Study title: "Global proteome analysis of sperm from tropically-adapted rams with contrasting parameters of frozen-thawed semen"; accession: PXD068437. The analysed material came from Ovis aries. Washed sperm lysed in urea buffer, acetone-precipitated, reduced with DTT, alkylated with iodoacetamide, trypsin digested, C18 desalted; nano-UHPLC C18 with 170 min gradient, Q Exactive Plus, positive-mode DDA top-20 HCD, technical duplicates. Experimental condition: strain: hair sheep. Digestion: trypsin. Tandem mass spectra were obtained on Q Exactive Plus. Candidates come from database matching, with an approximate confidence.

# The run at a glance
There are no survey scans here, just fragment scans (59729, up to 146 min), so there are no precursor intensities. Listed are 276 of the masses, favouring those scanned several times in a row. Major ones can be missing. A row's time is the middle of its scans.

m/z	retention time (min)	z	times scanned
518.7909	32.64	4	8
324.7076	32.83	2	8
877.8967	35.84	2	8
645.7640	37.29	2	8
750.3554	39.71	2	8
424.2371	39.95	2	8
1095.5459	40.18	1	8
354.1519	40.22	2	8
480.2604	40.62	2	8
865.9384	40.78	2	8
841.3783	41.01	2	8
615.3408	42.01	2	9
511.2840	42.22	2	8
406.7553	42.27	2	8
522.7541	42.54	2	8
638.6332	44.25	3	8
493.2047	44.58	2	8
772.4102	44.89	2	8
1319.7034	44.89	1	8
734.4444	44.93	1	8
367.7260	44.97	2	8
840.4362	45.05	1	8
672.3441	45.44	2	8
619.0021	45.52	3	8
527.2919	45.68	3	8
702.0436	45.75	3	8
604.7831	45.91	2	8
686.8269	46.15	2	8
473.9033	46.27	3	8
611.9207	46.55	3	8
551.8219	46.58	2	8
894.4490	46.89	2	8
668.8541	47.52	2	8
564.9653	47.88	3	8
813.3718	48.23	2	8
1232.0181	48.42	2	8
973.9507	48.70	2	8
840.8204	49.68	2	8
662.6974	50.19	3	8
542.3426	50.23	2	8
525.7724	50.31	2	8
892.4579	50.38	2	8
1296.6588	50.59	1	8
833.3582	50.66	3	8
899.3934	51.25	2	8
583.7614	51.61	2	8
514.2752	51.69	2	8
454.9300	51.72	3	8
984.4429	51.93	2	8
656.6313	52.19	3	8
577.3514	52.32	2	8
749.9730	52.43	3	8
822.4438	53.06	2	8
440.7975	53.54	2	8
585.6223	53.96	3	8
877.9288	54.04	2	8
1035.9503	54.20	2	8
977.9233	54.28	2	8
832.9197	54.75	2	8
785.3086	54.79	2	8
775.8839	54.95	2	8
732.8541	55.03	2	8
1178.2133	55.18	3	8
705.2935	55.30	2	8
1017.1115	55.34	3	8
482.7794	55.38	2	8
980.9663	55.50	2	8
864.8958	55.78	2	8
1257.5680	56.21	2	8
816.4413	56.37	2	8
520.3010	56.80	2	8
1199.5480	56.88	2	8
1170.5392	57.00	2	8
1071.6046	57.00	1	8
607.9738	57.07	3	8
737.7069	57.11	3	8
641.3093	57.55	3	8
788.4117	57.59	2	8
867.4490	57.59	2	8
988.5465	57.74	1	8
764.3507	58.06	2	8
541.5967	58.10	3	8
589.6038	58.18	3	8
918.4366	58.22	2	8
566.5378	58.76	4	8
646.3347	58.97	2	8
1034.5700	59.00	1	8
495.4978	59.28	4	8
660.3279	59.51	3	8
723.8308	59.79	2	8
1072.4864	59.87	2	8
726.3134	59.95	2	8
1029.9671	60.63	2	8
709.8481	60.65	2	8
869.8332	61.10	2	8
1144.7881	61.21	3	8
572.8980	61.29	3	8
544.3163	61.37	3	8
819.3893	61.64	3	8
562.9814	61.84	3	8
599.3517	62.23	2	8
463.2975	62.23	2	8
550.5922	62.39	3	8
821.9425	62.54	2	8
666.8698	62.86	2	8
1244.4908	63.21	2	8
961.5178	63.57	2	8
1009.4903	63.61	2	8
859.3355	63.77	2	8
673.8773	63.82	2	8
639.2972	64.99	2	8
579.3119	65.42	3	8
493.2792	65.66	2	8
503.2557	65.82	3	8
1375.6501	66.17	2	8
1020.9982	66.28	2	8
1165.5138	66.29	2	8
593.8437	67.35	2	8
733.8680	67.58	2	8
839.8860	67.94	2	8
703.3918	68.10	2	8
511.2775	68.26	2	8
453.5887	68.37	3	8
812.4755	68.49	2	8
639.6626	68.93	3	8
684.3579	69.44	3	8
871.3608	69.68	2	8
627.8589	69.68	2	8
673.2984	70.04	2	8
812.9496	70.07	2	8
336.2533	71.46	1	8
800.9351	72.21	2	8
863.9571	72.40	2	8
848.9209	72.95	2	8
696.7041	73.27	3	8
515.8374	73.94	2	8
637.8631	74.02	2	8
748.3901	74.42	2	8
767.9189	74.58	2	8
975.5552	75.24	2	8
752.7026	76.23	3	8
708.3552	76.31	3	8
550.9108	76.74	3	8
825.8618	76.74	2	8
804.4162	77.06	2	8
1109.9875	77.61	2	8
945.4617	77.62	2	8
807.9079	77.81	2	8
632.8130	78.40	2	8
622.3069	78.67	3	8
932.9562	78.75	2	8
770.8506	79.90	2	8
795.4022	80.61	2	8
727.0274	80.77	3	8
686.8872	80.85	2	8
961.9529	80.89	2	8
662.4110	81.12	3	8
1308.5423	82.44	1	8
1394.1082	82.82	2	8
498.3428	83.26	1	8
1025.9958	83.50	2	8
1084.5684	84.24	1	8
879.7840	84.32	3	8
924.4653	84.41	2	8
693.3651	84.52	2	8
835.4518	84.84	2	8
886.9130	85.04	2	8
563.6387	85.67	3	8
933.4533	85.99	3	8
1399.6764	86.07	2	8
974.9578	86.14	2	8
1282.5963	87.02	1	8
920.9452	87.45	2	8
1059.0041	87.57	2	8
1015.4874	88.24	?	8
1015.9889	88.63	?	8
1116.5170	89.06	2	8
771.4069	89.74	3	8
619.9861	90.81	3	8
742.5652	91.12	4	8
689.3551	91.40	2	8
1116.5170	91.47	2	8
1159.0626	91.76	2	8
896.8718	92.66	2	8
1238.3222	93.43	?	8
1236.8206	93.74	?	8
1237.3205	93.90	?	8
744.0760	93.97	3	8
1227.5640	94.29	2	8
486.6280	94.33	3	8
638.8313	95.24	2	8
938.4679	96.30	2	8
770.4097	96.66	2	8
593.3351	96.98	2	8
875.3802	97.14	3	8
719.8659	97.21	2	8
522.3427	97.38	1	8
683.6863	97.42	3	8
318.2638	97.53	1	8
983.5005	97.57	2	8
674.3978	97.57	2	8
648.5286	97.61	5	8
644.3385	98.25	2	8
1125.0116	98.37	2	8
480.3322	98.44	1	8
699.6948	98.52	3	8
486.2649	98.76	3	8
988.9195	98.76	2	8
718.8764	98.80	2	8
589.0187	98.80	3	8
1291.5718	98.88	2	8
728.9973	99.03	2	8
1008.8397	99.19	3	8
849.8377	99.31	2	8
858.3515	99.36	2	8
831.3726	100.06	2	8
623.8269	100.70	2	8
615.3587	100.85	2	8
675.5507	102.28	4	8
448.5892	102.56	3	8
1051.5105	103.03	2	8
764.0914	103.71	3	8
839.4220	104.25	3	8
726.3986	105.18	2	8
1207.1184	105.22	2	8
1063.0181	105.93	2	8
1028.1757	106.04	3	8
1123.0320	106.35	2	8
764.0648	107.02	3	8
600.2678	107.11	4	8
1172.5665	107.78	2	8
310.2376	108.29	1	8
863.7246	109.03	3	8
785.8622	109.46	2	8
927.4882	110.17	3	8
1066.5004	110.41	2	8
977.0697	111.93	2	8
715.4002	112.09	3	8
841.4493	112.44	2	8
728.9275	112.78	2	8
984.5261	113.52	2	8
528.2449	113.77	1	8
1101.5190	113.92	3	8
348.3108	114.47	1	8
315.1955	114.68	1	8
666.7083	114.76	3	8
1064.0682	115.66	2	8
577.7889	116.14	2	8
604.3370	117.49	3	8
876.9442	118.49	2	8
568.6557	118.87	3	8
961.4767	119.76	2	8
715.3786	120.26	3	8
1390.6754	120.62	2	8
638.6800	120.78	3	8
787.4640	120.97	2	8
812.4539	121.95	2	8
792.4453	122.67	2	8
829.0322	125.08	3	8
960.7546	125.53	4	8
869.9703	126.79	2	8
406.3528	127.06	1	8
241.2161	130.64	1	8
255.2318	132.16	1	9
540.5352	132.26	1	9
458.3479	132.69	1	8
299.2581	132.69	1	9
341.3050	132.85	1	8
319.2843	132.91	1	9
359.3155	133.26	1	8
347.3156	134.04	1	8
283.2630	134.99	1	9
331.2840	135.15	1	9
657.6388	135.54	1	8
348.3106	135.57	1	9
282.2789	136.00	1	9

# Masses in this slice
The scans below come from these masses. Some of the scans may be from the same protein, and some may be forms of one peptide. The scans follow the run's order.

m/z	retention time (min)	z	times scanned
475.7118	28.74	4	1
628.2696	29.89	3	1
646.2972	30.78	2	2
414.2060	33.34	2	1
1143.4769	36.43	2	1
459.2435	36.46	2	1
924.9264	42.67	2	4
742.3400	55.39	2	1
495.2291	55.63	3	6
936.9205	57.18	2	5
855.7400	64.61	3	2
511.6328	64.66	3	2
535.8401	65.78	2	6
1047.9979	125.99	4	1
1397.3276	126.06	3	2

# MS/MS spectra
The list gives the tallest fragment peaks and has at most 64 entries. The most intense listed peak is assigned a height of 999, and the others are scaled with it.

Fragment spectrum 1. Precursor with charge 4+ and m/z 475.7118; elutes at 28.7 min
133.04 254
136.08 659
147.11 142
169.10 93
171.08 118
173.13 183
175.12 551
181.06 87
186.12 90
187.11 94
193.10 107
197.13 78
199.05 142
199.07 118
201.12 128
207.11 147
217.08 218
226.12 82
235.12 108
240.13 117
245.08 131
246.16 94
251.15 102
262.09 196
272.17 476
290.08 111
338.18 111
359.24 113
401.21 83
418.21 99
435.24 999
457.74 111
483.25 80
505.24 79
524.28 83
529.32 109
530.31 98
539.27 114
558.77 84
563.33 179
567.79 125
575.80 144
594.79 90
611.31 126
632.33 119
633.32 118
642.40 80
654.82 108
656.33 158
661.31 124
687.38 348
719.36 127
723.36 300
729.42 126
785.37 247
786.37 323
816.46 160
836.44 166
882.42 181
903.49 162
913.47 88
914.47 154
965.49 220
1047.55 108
Peaks accounted for: a1+ at 133.04, imm(Y) at 136.08, y1+ at 175.12, a2+ at 262.09, b2+ at 290.08, y2+ at 338.18, y3-NH3+ at 418.21, y3+ at 435.24, y7++ at 483.25, y4+ at 563.33, y9++ at 575.80, y10++ at 633.32, y5+ at 723.36, y6+ at 836.44, y7+ at 965.49
Possible sequences:
  C[Carbamidomethyl]ETDEDGKEIC[Carbamidomethyl]KPYR | 0.99
Protein: Zonadhesin (ZAN, A0AC11E957)
Probable second peptide in the scan: ISSSGSSSSLKEPR (3+, m/z 474.58): b2+ at 201.12, y2+ at 272.17, y3+ at 401.21, y5+ at 642.40, y6+ at 729.42, y7+ at 816.46, y8+ at 903.49, y10+ at 1047.55

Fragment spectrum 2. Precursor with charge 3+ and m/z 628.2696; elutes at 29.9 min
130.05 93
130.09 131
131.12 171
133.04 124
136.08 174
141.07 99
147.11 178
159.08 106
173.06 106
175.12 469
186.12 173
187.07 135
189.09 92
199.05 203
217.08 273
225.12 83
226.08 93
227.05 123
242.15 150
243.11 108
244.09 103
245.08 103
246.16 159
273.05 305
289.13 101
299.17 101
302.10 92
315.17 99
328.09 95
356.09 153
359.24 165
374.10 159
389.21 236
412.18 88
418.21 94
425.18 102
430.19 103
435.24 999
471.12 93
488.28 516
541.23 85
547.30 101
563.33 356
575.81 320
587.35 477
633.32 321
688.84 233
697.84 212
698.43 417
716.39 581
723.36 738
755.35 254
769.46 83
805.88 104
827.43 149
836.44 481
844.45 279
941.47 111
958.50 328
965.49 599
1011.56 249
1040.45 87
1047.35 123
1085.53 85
Compared with scan 1, the neutral mass is about 17.03 Da lighter. The peaks in common include that scan's y1+, y3+, y4+, y5+, y6+, y7+, y9++ and y10++. Shifted by that mass: that scan's b2+ to 273.05.
Peaks accounted for: imm(C(cam)) at 133.04, imm(Y) at 136.08, internal-DG at 173.06, y1+ at 175.12, internal-GK at 186.12, internal-TD-CO at 189.09, internal-TD at 217.08, b2+ at 273.05, internal-C[Carbamidomethyl]K at 289.13, internal-EDG at 302.10, internal-GKE at 315.17, b3-H2O+ at 356.09, b3+ at 374.10, y3-NH3+ at 418.21, internal-EDGK at 430.19, y3+ at 435.24, b4-H2O+ at 471.12, y8++ at 547.30, y4+ at 563.33, y9++ at 575.81, y10++ at 633.32, y11-H2O++ at 688.84, y11++ at 697.84, y5+ at 723.36, y12++ at 755.35, y13++ at 805.88, y6+ at 836.44, y7+ at 965.49, b9+ at 1047.35
Possible sequences:
  C[Pyro-carbamidomethyl]ETDEDGKEIC[Carbamidomethyl]KPYR | 0.75
Protein: Zonadhesin (ZAN, A0AC11E957), if the peptide is right

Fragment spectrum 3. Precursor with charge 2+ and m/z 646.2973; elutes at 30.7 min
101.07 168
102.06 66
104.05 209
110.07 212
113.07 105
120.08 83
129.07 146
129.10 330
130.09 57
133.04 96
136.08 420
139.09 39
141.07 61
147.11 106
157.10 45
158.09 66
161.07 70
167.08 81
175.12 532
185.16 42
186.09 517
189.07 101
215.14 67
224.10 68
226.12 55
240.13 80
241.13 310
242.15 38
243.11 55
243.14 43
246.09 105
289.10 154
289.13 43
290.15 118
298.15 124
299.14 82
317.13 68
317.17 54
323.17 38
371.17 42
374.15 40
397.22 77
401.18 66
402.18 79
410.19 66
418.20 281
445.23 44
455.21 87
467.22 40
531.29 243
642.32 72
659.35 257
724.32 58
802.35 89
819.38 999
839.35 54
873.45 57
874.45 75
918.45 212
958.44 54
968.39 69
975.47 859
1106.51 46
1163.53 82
Peaks accounted for: a2+ at 101.07, imm(M) at 104.05, b2+ at 129.07, internal-GV-CO at 129.10, imm(C(cam)) at 133.04, internal-GV at 157.10, a3+ at 158.09, internal-GM-CO at 161.07, y1+ at 175.12, b3+ at 186.09, internal-GM at 189.07, internal-GMG at 246.09, internal-C[Carbamidomethyl]Q at 289.10, a4+ at 289.13, y2+ at 290.15, b4+ at 317.13, b5+ at 374.15, y3-NH3+ at 401.18, internal-C[Carbamidomethyl]QI at 402.18, y6++ at 410.19, y3+ at 418.20, b6-H2O+ at 455.21, y4+ at 531.29, y5-NH3+ at 642.32, y5+ at 659.35, y6-NH3+ at 802.35, y6+ at 819.38, y7+ at 918.45, y8-NH3+ at 958.44, y8+ at 975.47, y9+ at 1106.51, y10+ at 1163.53
Possible sequences:
  GAGMGVC[Carbamidomethyl]QIQDR | 0.99
Protein: Zonadhesin (ZAN, A0AC11E957)

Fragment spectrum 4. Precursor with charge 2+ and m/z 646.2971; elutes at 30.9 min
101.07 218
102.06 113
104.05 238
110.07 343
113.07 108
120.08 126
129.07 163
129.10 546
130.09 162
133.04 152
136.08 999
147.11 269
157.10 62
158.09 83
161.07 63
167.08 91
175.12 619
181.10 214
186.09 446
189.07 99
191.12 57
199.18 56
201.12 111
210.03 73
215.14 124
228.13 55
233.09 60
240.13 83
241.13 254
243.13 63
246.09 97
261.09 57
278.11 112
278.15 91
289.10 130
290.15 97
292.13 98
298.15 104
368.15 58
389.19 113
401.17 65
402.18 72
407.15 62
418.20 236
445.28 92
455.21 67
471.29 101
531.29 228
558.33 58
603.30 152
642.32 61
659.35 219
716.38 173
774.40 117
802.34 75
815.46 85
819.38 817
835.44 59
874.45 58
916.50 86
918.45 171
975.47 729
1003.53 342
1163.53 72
Same precursor as scan 3 and at about the same time. The peaks in common include that scan's y2+, y3+, y4+, y5+, y6+, y7+, y8+ and y10+.
Peaks accounted for: a2+ at 101.07, imm(M) at 104.05, b2+ at 129.07, internal-GV-CO at 129.10, imm(C(cam)) at 133.04, internal-GV at 157.10, a3+ at 158.09, internal-GM-CO at 161.07, y1+ at 175.12, b3+ at 186.09, internal-GM at 189.07, internal-GMG at 246.09, internal-C[Carbamidomethyl]Q at 289.10, y2+ at 290.15, y3-NH3+ at 401.17, internal-C[Carbamidomethyl]QI at 402.18, y3+ at 418.20, b6-H2O+ at 455.21, y4+ at 531.29, y5-NH3+ at 642.32, y5+ at 659.35, y6-NH3+ at 802.34, y6+ at 819.38, y7+ at 918.45, y8+ at 975.47, y10+ at 1163.53
Possible sequences:
  GAGMGVC[Carbamidomethyl]QIQDR | 0.99
Protein: Zonadhesin (ZAN, A0AC11E957)

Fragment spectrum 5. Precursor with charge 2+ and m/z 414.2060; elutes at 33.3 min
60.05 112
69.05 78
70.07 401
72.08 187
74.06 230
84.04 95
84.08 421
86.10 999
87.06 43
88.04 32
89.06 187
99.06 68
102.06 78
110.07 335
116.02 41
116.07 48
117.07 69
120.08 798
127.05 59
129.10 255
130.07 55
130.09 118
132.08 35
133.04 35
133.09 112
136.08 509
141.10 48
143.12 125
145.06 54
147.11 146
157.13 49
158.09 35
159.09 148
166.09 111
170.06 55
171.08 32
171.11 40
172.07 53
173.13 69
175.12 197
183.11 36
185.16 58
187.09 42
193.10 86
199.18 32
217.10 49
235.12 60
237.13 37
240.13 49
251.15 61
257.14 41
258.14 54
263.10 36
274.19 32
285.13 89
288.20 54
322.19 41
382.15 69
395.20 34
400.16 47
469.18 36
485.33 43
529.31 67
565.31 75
Peaks accounted for: nothing assigned
Possible sequences: unassigned

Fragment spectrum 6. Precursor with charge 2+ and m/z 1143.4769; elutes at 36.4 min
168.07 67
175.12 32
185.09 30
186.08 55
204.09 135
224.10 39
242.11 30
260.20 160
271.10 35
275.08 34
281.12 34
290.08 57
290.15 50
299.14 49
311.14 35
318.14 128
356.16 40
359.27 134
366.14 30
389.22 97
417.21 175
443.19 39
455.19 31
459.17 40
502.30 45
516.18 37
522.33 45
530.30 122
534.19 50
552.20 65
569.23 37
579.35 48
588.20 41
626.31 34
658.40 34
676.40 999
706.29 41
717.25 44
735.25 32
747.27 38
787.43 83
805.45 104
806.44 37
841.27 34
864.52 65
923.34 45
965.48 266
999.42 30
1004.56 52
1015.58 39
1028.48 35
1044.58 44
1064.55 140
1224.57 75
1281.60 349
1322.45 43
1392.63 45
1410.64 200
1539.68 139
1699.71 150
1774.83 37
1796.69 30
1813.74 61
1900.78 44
Peaks accounted for: internal-PS at 185.09, internal-SGP-H2O at 224.10, internal-SGP at 242.11, y2+ at 260.20, b4-H2O+ at 271.10, internal-NC[Carbamidomethyl] at 275.08, internal-PSN-H2O at 281.12, internal-C[Carbamidomethyl]E at 290.08, internal-PSN at 299.14, internal-PGY at 318.14, internal-GPSN at 356.16, y3+ at 359.27, internal-PGYV at 417.21, b6-H2O+ at 455.19, internal-PSNC[Carbamidomethyl] at 459.17, y4+ at 522.33, internal-PGYVL at 530.30, b7-H2O+ at 569.23, y5+ at 579.35, internal-PSNC[Carbamidomethyl]E at 588.20, y6+ at 676.40, internal-PSNC[Carbamidomethyl]EE at 717.25, b8+ at 747.27, y7-H2O+ at 787.43, y7+ at 805.45, y8+ at 965.48, y17++ at 999.42, y9+ at 1064.55, y10+ at 1224.57, y11+ at 1281.60, y12-H2O+ at 1392.63, y12+ at 1410.64, y13+ at 1539.68, y14+ at 1699.71, y15+ at 1813.74, y16+ at 1900.78
Possible sequences:
  GSSGPSNC[Carbamidomethyl]EEGC[Carbamidomethyl]VC[Carbamidomethyl]EPGYVLK | 0.99
Protein: Zonadhesin (ZAN, A0AC11E957)

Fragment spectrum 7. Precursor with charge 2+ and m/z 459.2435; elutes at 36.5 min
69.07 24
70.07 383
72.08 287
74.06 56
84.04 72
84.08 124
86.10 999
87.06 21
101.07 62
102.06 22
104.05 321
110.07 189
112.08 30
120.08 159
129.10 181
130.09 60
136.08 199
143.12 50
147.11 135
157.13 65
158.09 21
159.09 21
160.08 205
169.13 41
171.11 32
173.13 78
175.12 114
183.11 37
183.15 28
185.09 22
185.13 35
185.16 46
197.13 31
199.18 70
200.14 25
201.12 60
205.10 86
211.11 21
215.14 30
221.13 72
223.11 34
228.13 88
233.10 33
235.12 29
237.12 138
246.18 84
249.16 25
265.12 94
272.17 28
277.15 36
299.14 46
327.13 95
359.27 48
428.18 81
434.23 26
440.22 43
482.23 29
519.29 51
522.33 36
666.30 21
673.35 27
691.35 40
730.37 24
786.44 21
Peaks accounted for: imm(V) at 72.08, imm(T) at 74.06, imm(K-NH3) at 84.08, imm(L/I) at 86.10, imm(M) at 104.05, y1-H2O+ at 129.10, y1-NH3+ at 130.09, imm(Y) at 136.08, y1+ at 147.11, a2+ at 205.10, b2+ at 233.10, internal-TY-CO at 237.12, y2+ at 246.18, internal-YL-CO at 249.16, internal-TY at 265.12, internal-YL at 277.15, internal-YY-CO at 299.14, internal-YY at 327.13, y3+ at 359.27, internal-TYY at 428.18, internal-YYL at 440.22, y4+ at 522.33, y6+ at 786.44
Possible sequences:
  MTYYLVK | 0.99
Protein: Zonadhesin (ZAN, A0AC11E957)

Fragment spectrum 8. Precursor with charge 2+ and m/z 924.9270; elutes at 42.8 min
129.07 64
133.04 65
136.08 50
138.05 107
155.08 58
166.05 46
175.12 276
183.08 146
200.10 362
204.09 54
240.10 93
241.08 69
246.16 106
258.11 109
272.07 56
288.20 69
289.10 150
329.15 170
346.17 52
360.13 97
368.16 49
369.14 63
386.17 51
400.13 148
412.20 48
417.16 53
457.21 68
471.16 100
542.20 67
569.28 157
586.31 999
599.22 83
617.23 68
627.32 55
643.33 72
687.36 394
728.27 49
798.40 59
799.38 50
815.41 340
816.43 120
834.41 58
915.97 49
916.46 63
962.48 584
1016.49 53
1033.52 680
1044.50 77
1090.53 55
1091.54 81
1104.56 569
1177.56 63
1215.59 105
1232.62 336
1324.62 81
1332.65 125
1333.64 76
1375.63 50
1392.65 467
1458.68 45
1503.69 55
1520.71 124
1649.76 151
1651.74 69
Peaks accounted for: imm(C(cam)) at 133.04, internal-PG at 155.08, y1+ at 175.12, b2-NH3+ at 183.08, b2+ at 200.10, internal-QE-H2O at 240.10, y2+ at 246.16, internal-QE at 258.11, internal-QC[Carbamidomethyl] at 289.10, b3+ at 329.15, internal-C[Carbamidomethyl]QA at 360.13, internal-QEQ-H2O at 368.16, internal-QEQ at 386.17, internal-PGWA at 412.20, internal-QC[Carbamidomethyl]Q at 417.16, b4+ at 457.21, y5-NH3+ at 569.28, y5+ at 586.31, b5+ at 617.23, y6+ at 687.36, b6-NH3+ at 728.27, y7+ at 815.41, y8+ at 962.48, y9-NH3+ at 1016.49, y9+ at 1033.52, y10+ at 1104.56, y11-NH3+ at 1215.59, y11+ at 1232.62, y12-NH3+ at 1375.63, y12+ at 1392.65, y13-NH3+ at 1503.69, y13+ at 1520.71, y14+ at 1649.76
Possible sequences:
  AQEQC[Carbamidomethyl]QAAFQTPGWAR | 0.99
Protein: Zonadhesin (ZAN, A0AC11E957)

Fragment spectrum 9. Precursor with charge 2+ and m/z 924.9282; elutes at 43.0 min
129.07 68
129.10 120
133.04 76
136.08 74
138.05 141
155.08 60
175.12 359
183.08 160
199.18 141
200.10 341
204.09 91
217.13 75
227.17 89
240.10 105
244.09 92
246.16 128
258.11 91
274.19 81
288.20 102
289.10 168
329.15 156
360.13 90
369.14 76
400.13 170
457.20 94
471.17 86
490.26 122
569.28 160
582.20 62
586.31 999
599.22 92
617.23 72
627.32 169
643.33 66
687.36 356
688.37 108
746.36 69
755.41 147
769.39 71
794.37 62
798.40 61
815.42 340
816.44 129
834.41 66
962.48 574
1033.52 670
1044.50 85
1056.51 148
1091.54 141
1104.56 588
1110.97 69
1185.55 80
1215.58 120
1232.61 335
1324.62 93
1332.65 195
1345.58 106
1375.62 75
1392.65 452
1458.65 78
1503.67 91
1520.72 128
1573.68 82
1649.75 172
Same precursor as scan 8 and at about the same time. Shared peaks include scan 8's y7+, y8+, y9+, y10+, y11+, y12+, y13+ and y14+.
Peaks accounted for: imm(C(cam)) at 133.04, internal-PG at 155.08, y1+ at 175.12, b2-NH3+ at 183.08, b2+ at 200.10, internal-QE-H2O at 240.10, y2+ at 246.16, internal-QE at 258.11, internal-QC[Carbamidomethyl] at 289.10, b3+ at 329.15, internal-C[Carbamidomethyl]QA at 360.13, b4+ at 457.20, y5-NH3+ at 569.28, y5+ at 586.31, b5-H2O+ at 599.22, b5+ at 617.23, y6+ at 687.36, y7+ at 815.42, y8+ at 962.48, y9+ at 1033.52, y10+ at 1104.56, y11-NH3+ at 1215.58, y11+ at 1232.61, y12-NH3+ at 1375.62, y12+ at 1392.65, y13-NH3+ at 1503.67, y13+ at 1520.72, y14+ at 1649.75
Possible sequences:
  AQEQC[Carbamidomethyl]QAAFQTPGWAR | 0.99
Protein: Zonadhesin (ZAN, A0AC11E957)

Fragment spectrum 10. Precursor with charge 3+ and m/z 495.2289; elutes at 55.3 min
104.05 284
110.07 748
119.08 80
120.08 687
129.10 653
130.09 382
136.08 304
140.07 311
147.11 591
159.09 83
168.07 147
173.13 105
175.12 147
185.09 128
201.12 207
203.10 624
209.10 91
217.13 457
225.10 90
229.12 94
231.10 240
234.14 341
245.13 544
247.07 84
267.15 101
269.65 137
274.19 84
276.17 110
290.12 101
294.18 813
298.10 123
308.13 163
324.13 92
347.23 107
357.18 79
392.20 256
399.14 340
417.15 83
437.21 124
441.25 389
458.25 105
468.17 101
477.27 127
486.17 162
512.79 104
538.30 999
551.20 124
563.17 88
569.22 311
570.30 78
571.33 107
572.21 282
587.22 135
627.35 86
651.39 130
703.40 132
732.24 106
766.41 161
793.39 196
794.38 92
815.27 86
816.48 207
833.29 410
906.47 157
Peaks accounted for: imm(M) at 104.05, imm(H) at 110.07, imm(F) at 120.08, y1-H2O+ at 129.10, y1-NH3+ at 130.09, y1+ at 147.11, internal-DL-CO at 201.12, internal-PF-CO at 217.13, internal-HS at 225.10, internal-DL at 229.12, internal-PF at 245.13, internal-MD at 247.07, y4++ at 269.65, y2-H2O+ at 276.17, y2+ at 294.18, internal-C[Carbamidomethyl]H at 298.10, internal-PFF at 392.20, b3+ at 399.14, b7++ at 417.15, y3+ at 441.25, b4-H2O+ at 468.17, b4+ at 486.17, y4+ at 538.30, b5-H2O+ at 569.22, b5+ at 587.22, y5+ at 651.39, y6+ at 766.41, b7-H2O+ at 815.27, b7+ at 833.29
Possible sequences:
  TC[Carbamidomethyl]HSTMDLPFFK | 0.99
Protein: Zonadhesin (ZAN, A0AC11E957)

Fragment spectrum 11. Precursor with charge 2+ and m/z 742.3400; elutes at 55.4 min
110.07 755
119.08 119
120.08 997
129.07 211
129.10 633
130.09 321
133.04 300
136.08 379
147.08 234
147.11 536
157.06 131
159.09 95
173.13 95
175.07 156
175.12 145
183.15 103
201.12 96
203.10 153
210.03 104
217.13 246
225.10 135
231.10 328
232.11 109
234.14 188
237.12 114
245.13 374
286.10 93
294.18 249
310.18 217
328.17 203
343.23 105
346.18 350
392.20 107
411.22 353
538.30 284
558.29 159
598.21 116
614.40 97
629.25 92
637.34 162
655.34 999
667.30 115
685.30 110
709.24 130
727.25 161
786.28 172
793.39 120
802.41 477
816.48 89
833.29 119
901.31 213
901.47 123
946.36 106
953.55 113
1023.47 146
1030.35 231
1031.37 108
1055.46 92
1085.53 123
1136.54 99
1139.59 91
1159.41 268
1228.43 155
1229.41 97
The same neutral mass as scan 10, in a different charge state and at about the same time. The peaks in common include scan 10's b7+, y1+, y2+ and y4+.
Peaks accounted for: imm(H) at 110.07, imm(F) at 120.08, y1-H2O+ at 129.10, y1-NH3+ at 130.09, imm(C(cam)) at 133.04, y1+ at 147.11, y2+ at 294.18, internal-PFF at 392.20, y4+ at 538.30, b7+ at 833.29, b8+ at 946.36, y9+ at 1085.53
Possible sequences:
  TC[Carbamidomethyl]HSTMDLPFFK | 0.90
Protein: Zonadhesin (ZAN, A0AC11E957)

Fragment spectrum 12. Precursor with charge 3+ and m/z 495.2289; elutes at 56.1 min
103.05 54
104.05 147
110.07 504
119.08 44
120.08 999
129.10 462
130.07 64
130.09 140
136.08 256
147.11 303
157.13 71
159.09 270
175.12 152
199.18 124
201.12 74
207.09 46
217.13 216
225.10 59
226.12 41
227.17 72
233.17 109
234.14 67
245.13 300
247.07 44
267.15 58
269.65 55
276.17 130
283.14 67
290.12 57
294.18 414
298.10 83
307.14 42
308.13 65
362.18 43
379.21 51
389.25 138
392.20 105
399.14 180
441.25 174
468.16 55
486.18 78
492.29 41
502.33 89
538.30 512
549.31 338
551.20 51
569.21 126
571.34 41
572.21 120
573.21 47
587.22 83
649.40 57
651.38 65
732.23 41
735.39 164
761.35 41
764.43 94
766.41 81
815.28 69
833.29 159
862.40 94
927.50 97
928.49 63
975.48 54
The same precursor as scan 10. Shared peaks include that scan's b7+, y1+, y2+, y3+, y4+, y4++, y5+ and y6+.
Peaks accounted for: imm(M) at 104.05, imm(H) at 110.07, imm(F) at 120.08, y1-H2O+ at 129.10, y1-NH3+ at 130.09, y1+ at 147.11, internal-HS-H2O at 207.09, internal-PF-CO at 217.13, internal-HS at 225.10, internal-PF at 245.13, internal-MD at 247.07, y4++ at 269.65, y2-H2O+ at 276.17, y2+ at 294.18, internal-C[Carbamidomethyl]H at 298.10, internal-PFF at 392.20, b3+ at 399.14, y3+ at 441.25, b4-H2O+ at 468.16, b4+ at 486.18, y4+ at 538.30, b5-H2O+ at 569.21, b5+ at 587.22, y5+ at 651.38, y6+ at 766.41, b7-H2O+ at 815.28, b7+ at 833.29
Possible sequences:
  TC[Carbamidomethyl]HSTMDLPFFK | 0.99
Protein: Zonadhesin (ZAN, A0AC11E957)

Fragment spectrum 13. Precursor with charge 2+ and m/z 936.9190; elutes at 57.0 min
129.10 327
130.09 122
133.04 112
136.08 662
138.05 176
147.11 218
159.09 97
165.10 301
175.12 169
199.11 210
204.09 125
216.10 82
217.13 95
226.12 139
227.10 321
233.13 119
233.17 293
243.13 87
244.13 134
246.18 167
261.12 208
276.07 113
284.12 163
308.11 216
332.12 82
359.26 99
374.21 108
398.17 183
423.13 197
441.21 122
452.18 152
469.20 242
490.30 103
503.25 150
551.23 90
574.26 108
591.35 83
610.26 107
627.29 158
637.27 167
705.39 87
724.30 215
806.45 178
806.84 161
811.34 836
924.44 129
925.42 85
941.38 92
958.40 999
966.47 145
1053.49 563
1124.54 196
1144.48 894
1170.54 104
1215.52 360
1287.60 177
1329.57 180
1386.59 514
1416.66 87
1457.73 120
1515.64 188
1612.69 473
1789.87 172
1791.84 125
Peaks accounted for: imm(C(cam)) at 133.04, imm(W) at 159.09, y1+ at 175.12, internal-PE-CO at 199.11, internal-SQ at 216.10, internal-PE at 227.10, a2+ at 233.17, internal-PEG at 284.12, internal-PEGN at 398.17, internal-PEGNA at 469.20, y5+ at 637.27, y6+ at 724.30, y14++ at 806.84, y7+ at 811.34, y8-NH3+ at 941.38, y8+ at 958.40, y9+ at 1144.48, y10+ at 1215.52, y11+ at 1329.57, y12+ at 1386.59, y13+ at 1515.64, y14+ at 1612.69
Possible sequences:
  FLPEGNAWFSSSC[Carbamidomethyl]SQR | 0.99
Protein: Zonadhesin (ZAN, A0AC11E957)

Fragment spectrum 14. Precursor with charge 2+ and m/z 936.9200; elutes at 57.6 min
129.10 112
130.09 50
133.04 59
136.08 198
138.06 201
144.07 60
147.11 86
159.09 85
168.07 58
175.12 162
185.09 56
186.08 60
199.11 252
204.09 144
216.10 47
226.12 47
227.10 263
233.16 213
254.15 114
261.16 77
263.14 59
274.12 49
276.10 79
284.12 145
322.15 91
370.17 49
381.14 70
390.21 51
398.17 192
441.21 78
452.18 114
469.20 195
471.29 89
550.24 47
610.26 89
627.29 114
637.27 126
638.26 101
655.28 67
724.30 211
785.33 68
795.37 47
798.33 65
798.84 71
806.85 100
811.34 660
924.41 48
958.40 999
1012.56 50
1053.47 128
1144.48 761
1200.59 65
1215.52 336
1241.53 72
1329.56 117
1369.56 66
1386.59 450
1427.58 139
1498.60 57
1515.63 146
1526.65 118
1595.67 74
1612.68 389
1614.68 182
The same precursor as scan 13. Recurring here: that scan's y8+, y9+, y10+, y11+, y12+, y13+, y14+ and y14++.
Peaks accounted for: imm(C(cam)) at 133.04, imm(W) at 159.09, y1+ at 175.12, internal-PE-CO at 199.11, internal-SQ at 216.10, internal-PE at 227.10, a2+ at 233.16, b2+ at 261.16, internal-PEG at 284.12, y3+ at 390.21, internal-PEGN at 398.17, internal-PEGNA at 469.20, y4+ at 550.24, y5+ at 637.27, internal-PEGNAW at 655.28, y6+ at 724.30, y14-NH3++ at 798.33, y14-NH3++ 13C at 798.84, y14++ at 806.85, y7+ at 811.34, y8+ at 958.40, y9+ at 1144.48, y10+ at 1215.52, y11+ at 1329.56, y12-NH3+ at 1369.56, y12+ at 1386.59, y13-NH3+ at 1498.60, y13+ at 1515.63, y14-NH3+ at 1595.67, y14+ at 1612.68
Possible sequences:
  FLPEGNAWFSSSC[Carbamidomethyl]SQR | 0.99
Protein: Zonadhesin (ZAN, A0AC11E957)

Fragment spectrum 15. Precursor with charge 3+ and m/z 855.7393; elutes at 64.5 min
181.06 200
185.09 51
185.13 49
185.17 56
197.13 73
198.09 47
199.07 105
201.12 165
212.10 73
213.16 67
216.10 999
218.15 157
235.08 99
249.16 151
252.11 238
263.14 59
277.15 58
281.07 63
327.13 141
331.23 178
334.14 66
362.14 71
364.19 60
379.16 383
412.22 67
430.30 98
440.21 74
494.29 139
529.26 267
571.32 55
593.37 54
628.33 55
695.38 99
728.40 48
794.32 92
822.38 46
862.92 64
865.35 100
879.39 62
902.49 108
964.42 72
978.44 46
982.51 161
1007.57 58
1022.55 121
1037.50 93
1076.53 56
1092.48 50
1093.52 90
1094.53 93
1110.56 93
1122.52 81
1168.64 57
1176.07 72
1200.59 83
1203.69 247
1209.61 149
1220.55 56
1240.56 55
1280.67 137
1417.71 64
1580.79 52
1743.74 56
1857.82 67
Peaks accounted for: internal-LA at 185.13, internal-VL-CO at 185.17, b2-H2O+ at 198.09, b2-NH3+ at 199.07, y2-NH3+ at 201.12, internal-VL at 213.16, b2+ at 216.10, y2+ at 218.15, internal-YI-CO at 249.16, internal-YV at 263.14, internal-YI at 277.15, y3+ at 331.23, b3-NH3+ at 362.14, internal-YIS at 364.19, b3+ at 379.16, y4+ at 430.30, y5+ at 593.37, y16++ at 862.92, y9+ at 982.51, y19++ at 1037.50, y10-NH3+ at 1093.52, y10+ at 1110.56, y11+ at 1209.61, y12+ at 1280.67, y13+ at 1417.71, y14+ at 1580.79
Possible sequences:
  SQYISFDGSYHAVQGAC[Carbamidomethyl]TYVLAK | 0.99
Protein: Zonadhesin (ZAN, A0AC11E957)

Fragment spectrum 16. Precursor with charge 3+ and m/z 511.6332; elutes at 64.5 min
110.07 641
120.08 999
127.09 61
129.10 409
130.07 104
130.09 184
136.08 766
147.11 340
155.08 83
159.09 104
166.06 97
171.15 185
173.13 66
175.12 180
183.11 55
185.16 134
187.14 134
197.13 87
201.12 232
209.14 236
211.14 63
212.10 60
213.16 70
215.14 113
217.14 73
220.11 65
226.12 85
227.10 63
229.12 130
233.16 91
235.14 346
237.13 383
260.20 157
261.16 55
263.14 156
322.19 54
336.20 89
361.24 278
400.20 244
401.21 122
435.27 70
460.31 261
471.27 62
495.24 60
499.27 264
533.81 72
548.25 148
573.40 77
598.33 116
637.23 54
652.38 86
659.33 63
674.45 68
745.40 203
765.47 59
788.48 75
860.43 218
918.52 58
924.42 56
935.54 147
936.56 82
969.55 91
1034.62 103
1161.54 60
Peaks accounted for: imm(H) at 110.07, imm(F) at 120.08, y1-H2O+ at 129.10, y1-NH3+ at 130.09, imm(Y) at 136.08, y1+ at 147.11, internal-VT-CO at 173.13, internal-VT-H2O at 183.11, internal-LV-CO at 185.16, internal-TL-CO at 187.14, internal-TL-H2O at 197.13, internal-VT at 201.12, internal-VH-CO at 209.14, internal-LV at 213.16, internal-TL at 215.14, a2+ at 235.14, internal-VH at 237.13, y2+ at 260.20, b2+ at 263.14, internal-VHV at 336.20, y3+ at 361.24, internal-YVH at 400.20, y4+ at 460.31, a4+ at 471.27, b4+ at 499.27, y5+ at 573.40, b5+ at 598.33, y6+ at 674.45, b6+ at 745.40, y7+ at 788.48, y8-NH3+ at 918.52, y8+ at 935.54, y9+ at 1034.62
Possible sequences:
  VYVHVFNTLVTLK | 0.99
Protein: Zonadhesin (ZAN, A0AC11E957)

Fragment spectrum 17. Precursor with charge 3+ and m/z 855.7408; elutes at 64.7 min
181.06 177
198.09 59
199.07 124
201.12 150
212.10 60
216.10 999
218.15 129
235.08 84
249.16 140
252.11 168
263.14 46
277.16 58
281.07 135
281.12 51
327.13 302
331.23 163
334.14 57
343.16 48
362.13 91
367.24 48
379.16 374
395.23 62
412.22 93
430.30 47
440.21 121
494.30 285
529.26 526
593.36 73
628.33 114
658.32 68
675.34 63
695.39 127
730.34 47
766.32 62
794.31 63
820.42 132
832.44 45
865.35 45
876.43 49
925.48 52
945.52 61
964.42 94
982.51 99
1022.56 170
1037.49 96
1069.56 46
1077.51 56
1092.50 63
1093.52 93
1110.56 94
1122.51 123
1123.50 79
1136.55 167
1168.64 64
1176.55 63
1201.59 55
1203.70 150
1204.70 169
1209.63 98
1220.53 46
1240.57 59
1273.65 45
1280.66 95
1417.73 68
Same precursor as scan 15 and at about the same time. The peaks in common include scan 15's y4+, y5+, y9+, y10+, y11+, y12+, y13+ and y19++.
Peaks accounted for: b2-H2O+ at 198.09, b2-NH3+ at 199.07, y2-NH3+ at 201.12, b2+ at 216.10, y2+ at 218.15, y3+ at 331.23, b3-NH3+ at 362.13, b3+ at 379.16, y4+ at 430.30, y5+ at 593.36, y8+ at 925.48, y9+ at 982.51, y19++ at 1037.49, y10-NH3+ at 1093.52, y10+ at 1110.56, y11+ at 1209.63, y12+ at 1280.66, y13+ at 1417.73
Possible sequences:
  SQYISFDGSYHAVQGAC[Carbamidomethyl]TYVLAK | 0.99
Protein: Zonadhesin (ZAN, A0AC11E957)

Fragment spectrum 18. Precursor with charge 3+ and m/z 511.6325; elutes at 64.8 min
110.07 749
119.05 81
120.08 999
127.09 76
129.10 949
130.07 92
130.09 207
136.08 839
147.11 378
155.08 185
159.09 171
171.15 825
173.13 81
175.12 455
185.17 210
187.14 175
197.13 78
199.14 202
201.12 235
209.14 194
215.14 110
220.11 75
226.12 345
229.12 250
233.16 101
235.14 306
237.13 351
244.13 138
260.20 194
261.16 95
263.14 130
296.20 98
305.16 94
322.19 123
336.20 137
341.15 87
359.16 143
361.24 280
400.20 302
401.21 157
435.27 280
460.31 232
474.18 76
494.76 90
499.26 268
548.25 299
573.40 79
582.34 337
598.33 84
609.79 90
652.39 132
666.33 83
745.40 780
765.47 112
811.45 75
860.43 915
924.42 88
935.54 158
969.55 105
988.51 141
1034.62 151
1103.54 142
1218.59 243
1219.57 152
The same precursor as scan 16 and at about the same time. The peaks in common include that scan's b5+, b6+, y1+, y2+, y3+, y4+, y5+ and y9+.
Peaks accounted for: imm(H) at 110.07, imm(F) at 120.08, y1-H2O+ at 129.10, y1-NH3+ at 130.09, imm(Y) at 136.08, y1+ at 147.11, a2+ at 235.14, y2+ at 260.20, b2+ at 263.14, internal-VHV at 336.20, y3+ at 361.24, internal-YVH at 400.20, y4+ at 460.31, b4+ at 499.26, y5+ at 573.40, b5+ at 598.33, b6+ at 745.40, y9+ at 1034.62
Possible sequences:
  VYVHVFNTLVTLK | 0.99
Protein: Zonadhesin (ZAN, A0AC11E957)
Probable second peptide in the scan: VVLDDKDYFLFR (3+, m/z 510.60): y1+ at 175.12, b2+ at 199.14, y2+ at 322.19, y3+ at 435.27, y4+ at 582.34, y6+ at 860.43, y9+ at 1218.59

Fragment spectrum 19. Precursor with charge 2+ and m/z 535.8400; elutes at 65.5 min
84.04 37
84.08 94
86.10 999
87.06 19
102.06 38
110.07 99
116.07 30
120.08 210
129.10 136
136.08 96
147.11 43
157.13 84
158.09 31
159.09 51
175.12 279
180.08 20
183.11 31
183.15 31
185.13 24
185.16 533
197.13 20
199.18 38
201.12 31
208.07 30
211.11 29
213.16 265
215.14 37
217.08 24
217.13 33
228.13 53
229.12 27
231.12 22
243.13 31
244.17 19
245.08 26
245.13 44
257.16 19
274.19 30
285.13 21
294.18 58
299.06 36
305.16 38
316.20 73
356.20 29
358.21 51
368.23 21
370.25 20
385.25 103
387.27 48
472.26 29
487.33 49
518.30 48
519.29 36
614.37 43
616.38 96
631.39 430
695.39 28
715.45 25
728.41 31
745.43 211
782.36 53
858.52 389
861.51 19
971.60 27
Peaks accounted for: imm(L/I) at 86.10, imm(N) at 87.06, imm(F) at 120.08, y1-NH3+ at 158.09, y1+ at 175.12, a2+ at 185.16, b2+ at 213.16, internal-PF-CO at 217.13, internal-LN at 228.13, internal-PF at 245.13, y2-NH3+ at 257.16, y2+ at 274.19, y5++ at 316.20, internal-PFL at 358.21, y3-NH3+ at 370.25, y3+ at 387.27, internal-LNPF at 472.26, y5+ at 631.39, y6-NH3+ at 728.41, y6+ at 745.43, y7+ at 858.52, y8+ at 971.60
Possible sequences:
  VILNPFLVR | 0.99
Protein: Zonadhesin (ZAN, A0AC11E957)

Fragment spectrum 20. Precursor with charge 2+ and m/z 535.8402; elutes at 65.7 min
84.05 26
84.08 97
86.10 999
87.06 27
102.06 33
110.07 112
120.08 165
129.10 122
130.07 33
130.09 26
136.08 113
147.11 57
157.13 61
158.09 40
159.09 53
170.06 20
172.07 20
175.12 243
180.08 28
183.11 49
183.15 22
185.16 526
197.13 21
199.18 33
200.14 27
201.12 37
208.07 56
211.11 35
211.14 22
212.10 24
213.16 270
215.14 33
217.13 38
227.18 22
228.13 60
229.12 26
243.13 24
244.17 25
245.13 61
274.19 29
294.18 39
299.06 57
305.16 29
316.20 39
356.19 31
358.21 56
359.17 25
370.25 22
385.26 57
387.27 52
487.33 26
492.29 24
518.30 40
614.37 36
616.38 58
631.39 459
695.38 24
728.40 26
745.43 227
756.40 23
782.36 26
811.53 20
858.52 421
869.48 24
Same precursor as scan 19 and at about the same time. The peaks in common include that scan's b2+, y1+, y2+, y3+, y5+, y5++, y6+ and y7+.
Peaks accounted for: imm(L/I) at 86.10, imm(N) at 87.06, imm(F) at 120.08, y1-NH3+ at 158.09, y1+ at 175.12, a2+ at 185.16, internal-IL-CO at 199.18, internal-LN-CO at 200.14, internal-NP at 212.10, b2+ at 213.16, internal-PF-CO at 217.13, internal-IL at 227.18, internal-LN at 228.13, internal-PF at 245.13, y2+ at 274.19, y5++ at 316.20, internal-PFL at 358.21, internal-NPF at 359.17, y3-NH3+ at 370.25, y3+ at 387.27, y5-NH3+ at 614.37, y5+ at 631.39, y6-NH3+ at 728.40, y6+ at 745.43, y7+ at 858.52
Possible sequences:
  VILNPFLVR | 0.99
Protein: Zonadhesin (ZAN, A0AC11E957)

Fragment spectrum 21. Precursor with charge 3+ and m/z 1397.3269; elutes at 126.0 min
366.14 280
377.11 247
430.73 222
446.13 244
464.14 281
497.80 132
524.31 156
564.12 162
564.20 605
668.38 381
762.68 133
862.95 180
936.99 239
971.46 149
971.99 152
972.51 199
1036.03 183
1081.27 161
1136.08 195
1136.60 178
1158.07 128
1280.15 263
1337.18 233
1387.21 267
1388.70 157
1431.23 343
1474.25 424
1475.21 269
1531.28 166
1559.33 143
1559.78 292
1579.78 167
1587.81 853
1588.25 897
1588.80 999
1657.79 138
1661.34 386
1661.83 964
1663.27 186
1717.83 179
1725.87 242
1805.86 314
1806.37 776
Peaks accounted for: b3+ at 377.11, b4-H2O+ at 446.13, b4+ at 464.14, y8++ at 497.80, y5+ at 668.38, y15++ at 862.95, y17++ at 971.99, y18++ at 1036.03, y20++ at 1136.08, y22++ at 1280.15, y24++ at 1387.21, y26++ at 1474.25, y29++ at 1587.81, y30++ at 1661.34, y30++ 13C at 1661.83, y31++ at 1725.87, y32++ at 1805.86, y32++ 13C at 1806.37
Possible sequences:
  C[Carbamidomethyl]TDSLC[Carbamidomethyl]EFGGLSSTLC[Carbamidomethyl]QSLQAFATAC[Carbamidomethyl]QAQGIRPPIWR as its M+3 isotope | 0.90
Protein: Zonadhesin (ZAN, A0AC11E957)

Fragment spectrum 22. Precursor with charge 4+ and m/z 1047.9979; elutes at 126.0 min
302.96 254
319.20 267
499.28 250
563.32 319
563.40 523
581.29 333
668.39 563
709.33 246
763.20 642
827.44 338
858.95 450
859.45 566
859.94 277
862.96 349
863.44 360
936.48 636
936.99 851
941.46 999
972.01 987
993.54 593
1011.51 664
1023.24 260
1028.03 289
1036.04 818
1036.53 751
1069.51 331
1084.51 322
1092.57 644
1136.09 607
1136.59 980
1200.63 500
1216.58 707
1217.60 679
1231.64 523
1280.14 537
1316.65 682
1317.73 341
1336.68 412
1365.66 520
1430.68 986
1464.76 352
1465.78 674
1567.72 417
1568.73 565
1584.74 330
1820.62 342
Peaks accounted for: y5+ at 668.39, y14++ at 827.44, y15++ at 862.96, y16++ at 936.48, y16++ 13C at 936.99, y17++ at 972.01, y18++ at 1036.04, y19++ at 1092.57, y20++ at 1136.09, y20++ 13C at 1136.59, y22++ at 1280.14, y23++ at 1336.68, y12-NH3+ at 1464.76
Possible sequences:
  C[Carbamidomethyl]TDSLC[Carbamidomethyl]EFGGLSSTLC[Carbamidomethyl]QSLQAFATAC[Carbamidomethyl]QAQGIRPPIWR as its M+2 isotope | 0.90
Protein: Zonadhesin (ZAN, A0AC11E957)

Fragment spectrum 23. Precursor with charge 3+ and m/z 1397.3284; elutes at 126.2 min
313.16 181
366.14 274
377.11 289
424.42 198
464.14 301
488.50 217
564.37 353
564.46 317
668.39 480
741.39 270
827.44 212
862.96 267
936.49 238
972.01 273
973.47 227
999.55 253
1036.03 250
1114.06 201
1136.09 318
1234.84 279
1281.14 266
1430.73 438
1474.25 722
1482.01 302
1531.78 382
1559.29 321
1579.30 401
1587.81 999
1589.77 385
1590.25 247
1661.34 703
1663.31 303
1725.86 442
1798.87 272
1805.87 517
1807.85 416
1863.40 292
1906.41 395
Peaks accounted for: b3+ at 377.11, b4+ at 464.14, y5+ at 668.39, y12++ at 741.39, y14++ at 827.44, y15++ at 862.96, y16++ at 936.49, y17++ at 972.01, y18++ at 1036.03, y20++ at 1136.09, y25++ at 1430.73, y26++ at 1474.25, y28++ at 1559.29, y29-NH3++ at 1579.30, y29++ at 1587.81, y30++ at 1661.34, y31++ at 1725.86, y32++ at 1805.87
Possible sequences:
  C[Carbamidomethyl]TDSLC[Carbamidomethyl]EFGGLSSTLC[Carbamidomethyl]QSLQAFATAC[Carbamidomethyl]QAQGIRPPIWR as its M+3 isotope | 0.90
Protein: Zonadhesin (ZAN, A0AC11E957)

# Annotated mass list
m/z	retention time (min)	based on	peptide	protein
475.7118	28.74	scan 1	C[Carbamidomethyl]ETDEDGKEIC[Carbamidomethyl]KPYR	ZAN
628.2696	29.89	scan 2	C[Pyro-carbamidomethyl]ETDEDGKEIC[Carbamidomethyl]KPYR (uncertain)	ZAN, if the peptide is right
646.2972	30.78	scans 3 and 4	GAGMGVC[Carbamidomethyl]QIQDR	ZAN
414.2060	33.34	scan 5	no label	-
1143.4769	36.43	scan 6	GSSGPSNC[Carbamidomethyl]EEGC[Carbamidomethyl]VC[Carbamidomethyl]EPGYVLK	ZAN
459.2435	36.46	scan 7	MTYYLVK	ZAN
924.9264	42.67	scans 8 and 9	AQEQC[Carbamidomethyl]QAAFQTPGWAR	ZAN
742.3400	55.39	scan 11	TC[Carbamidomethyl]HSTMDLPFFK	ZAN
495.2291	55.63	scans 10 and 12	TC[Carbamidomethyl]HSTMDLPFFK	ZAN
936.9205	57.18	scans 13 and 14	FLPEGNAWFSSSC[Carbamidomethyl]SQR	ZAN
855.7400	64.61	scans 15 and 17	SQYISFDGSYHAVQGAC[Carbamidomethyl]TYVLAK	ZAN
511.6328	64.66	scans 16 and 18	VYVHVFNTLVTLK	ZAN
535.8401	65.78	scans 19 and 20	VILNPFLVR	ZAN
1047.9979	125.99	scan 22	C[Carbamidomethyl]TDSLC[Carbamidomethyl]EFGGLSSTLC[Carbamidomethyl]QSLQAFATAC[Carbamidomethyl]QAQGIRPPIWR as its M+2 isotope	ZAN
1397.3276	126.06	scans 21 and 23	C[Carbamidomethyl]TDSLC[Carbamidomethyl]EFGGLSSTLC[Carbamidomethyl]QSLQAFATAC[Carbamidomethyl]QAQGIRPPIWR as its M+3 isotope	ZAN

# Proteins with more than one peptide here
- Scans 1, 3, 4, 6, 7, 8, 9, 10, 11, 12, 13, 14, 15, 16, 17, 18, 19, 20, 21, 22 and 23: 11 peptides of Zonadhesin (ZAN, A0AC11E957). These scans cover residues 2020-2066, 2086-2098, 2227-2242, 2247-2292, 2327-2347, 2366-2381, 2402-2416 and 2442-2448 of its 2929 residues. Scan 2 may belong here too.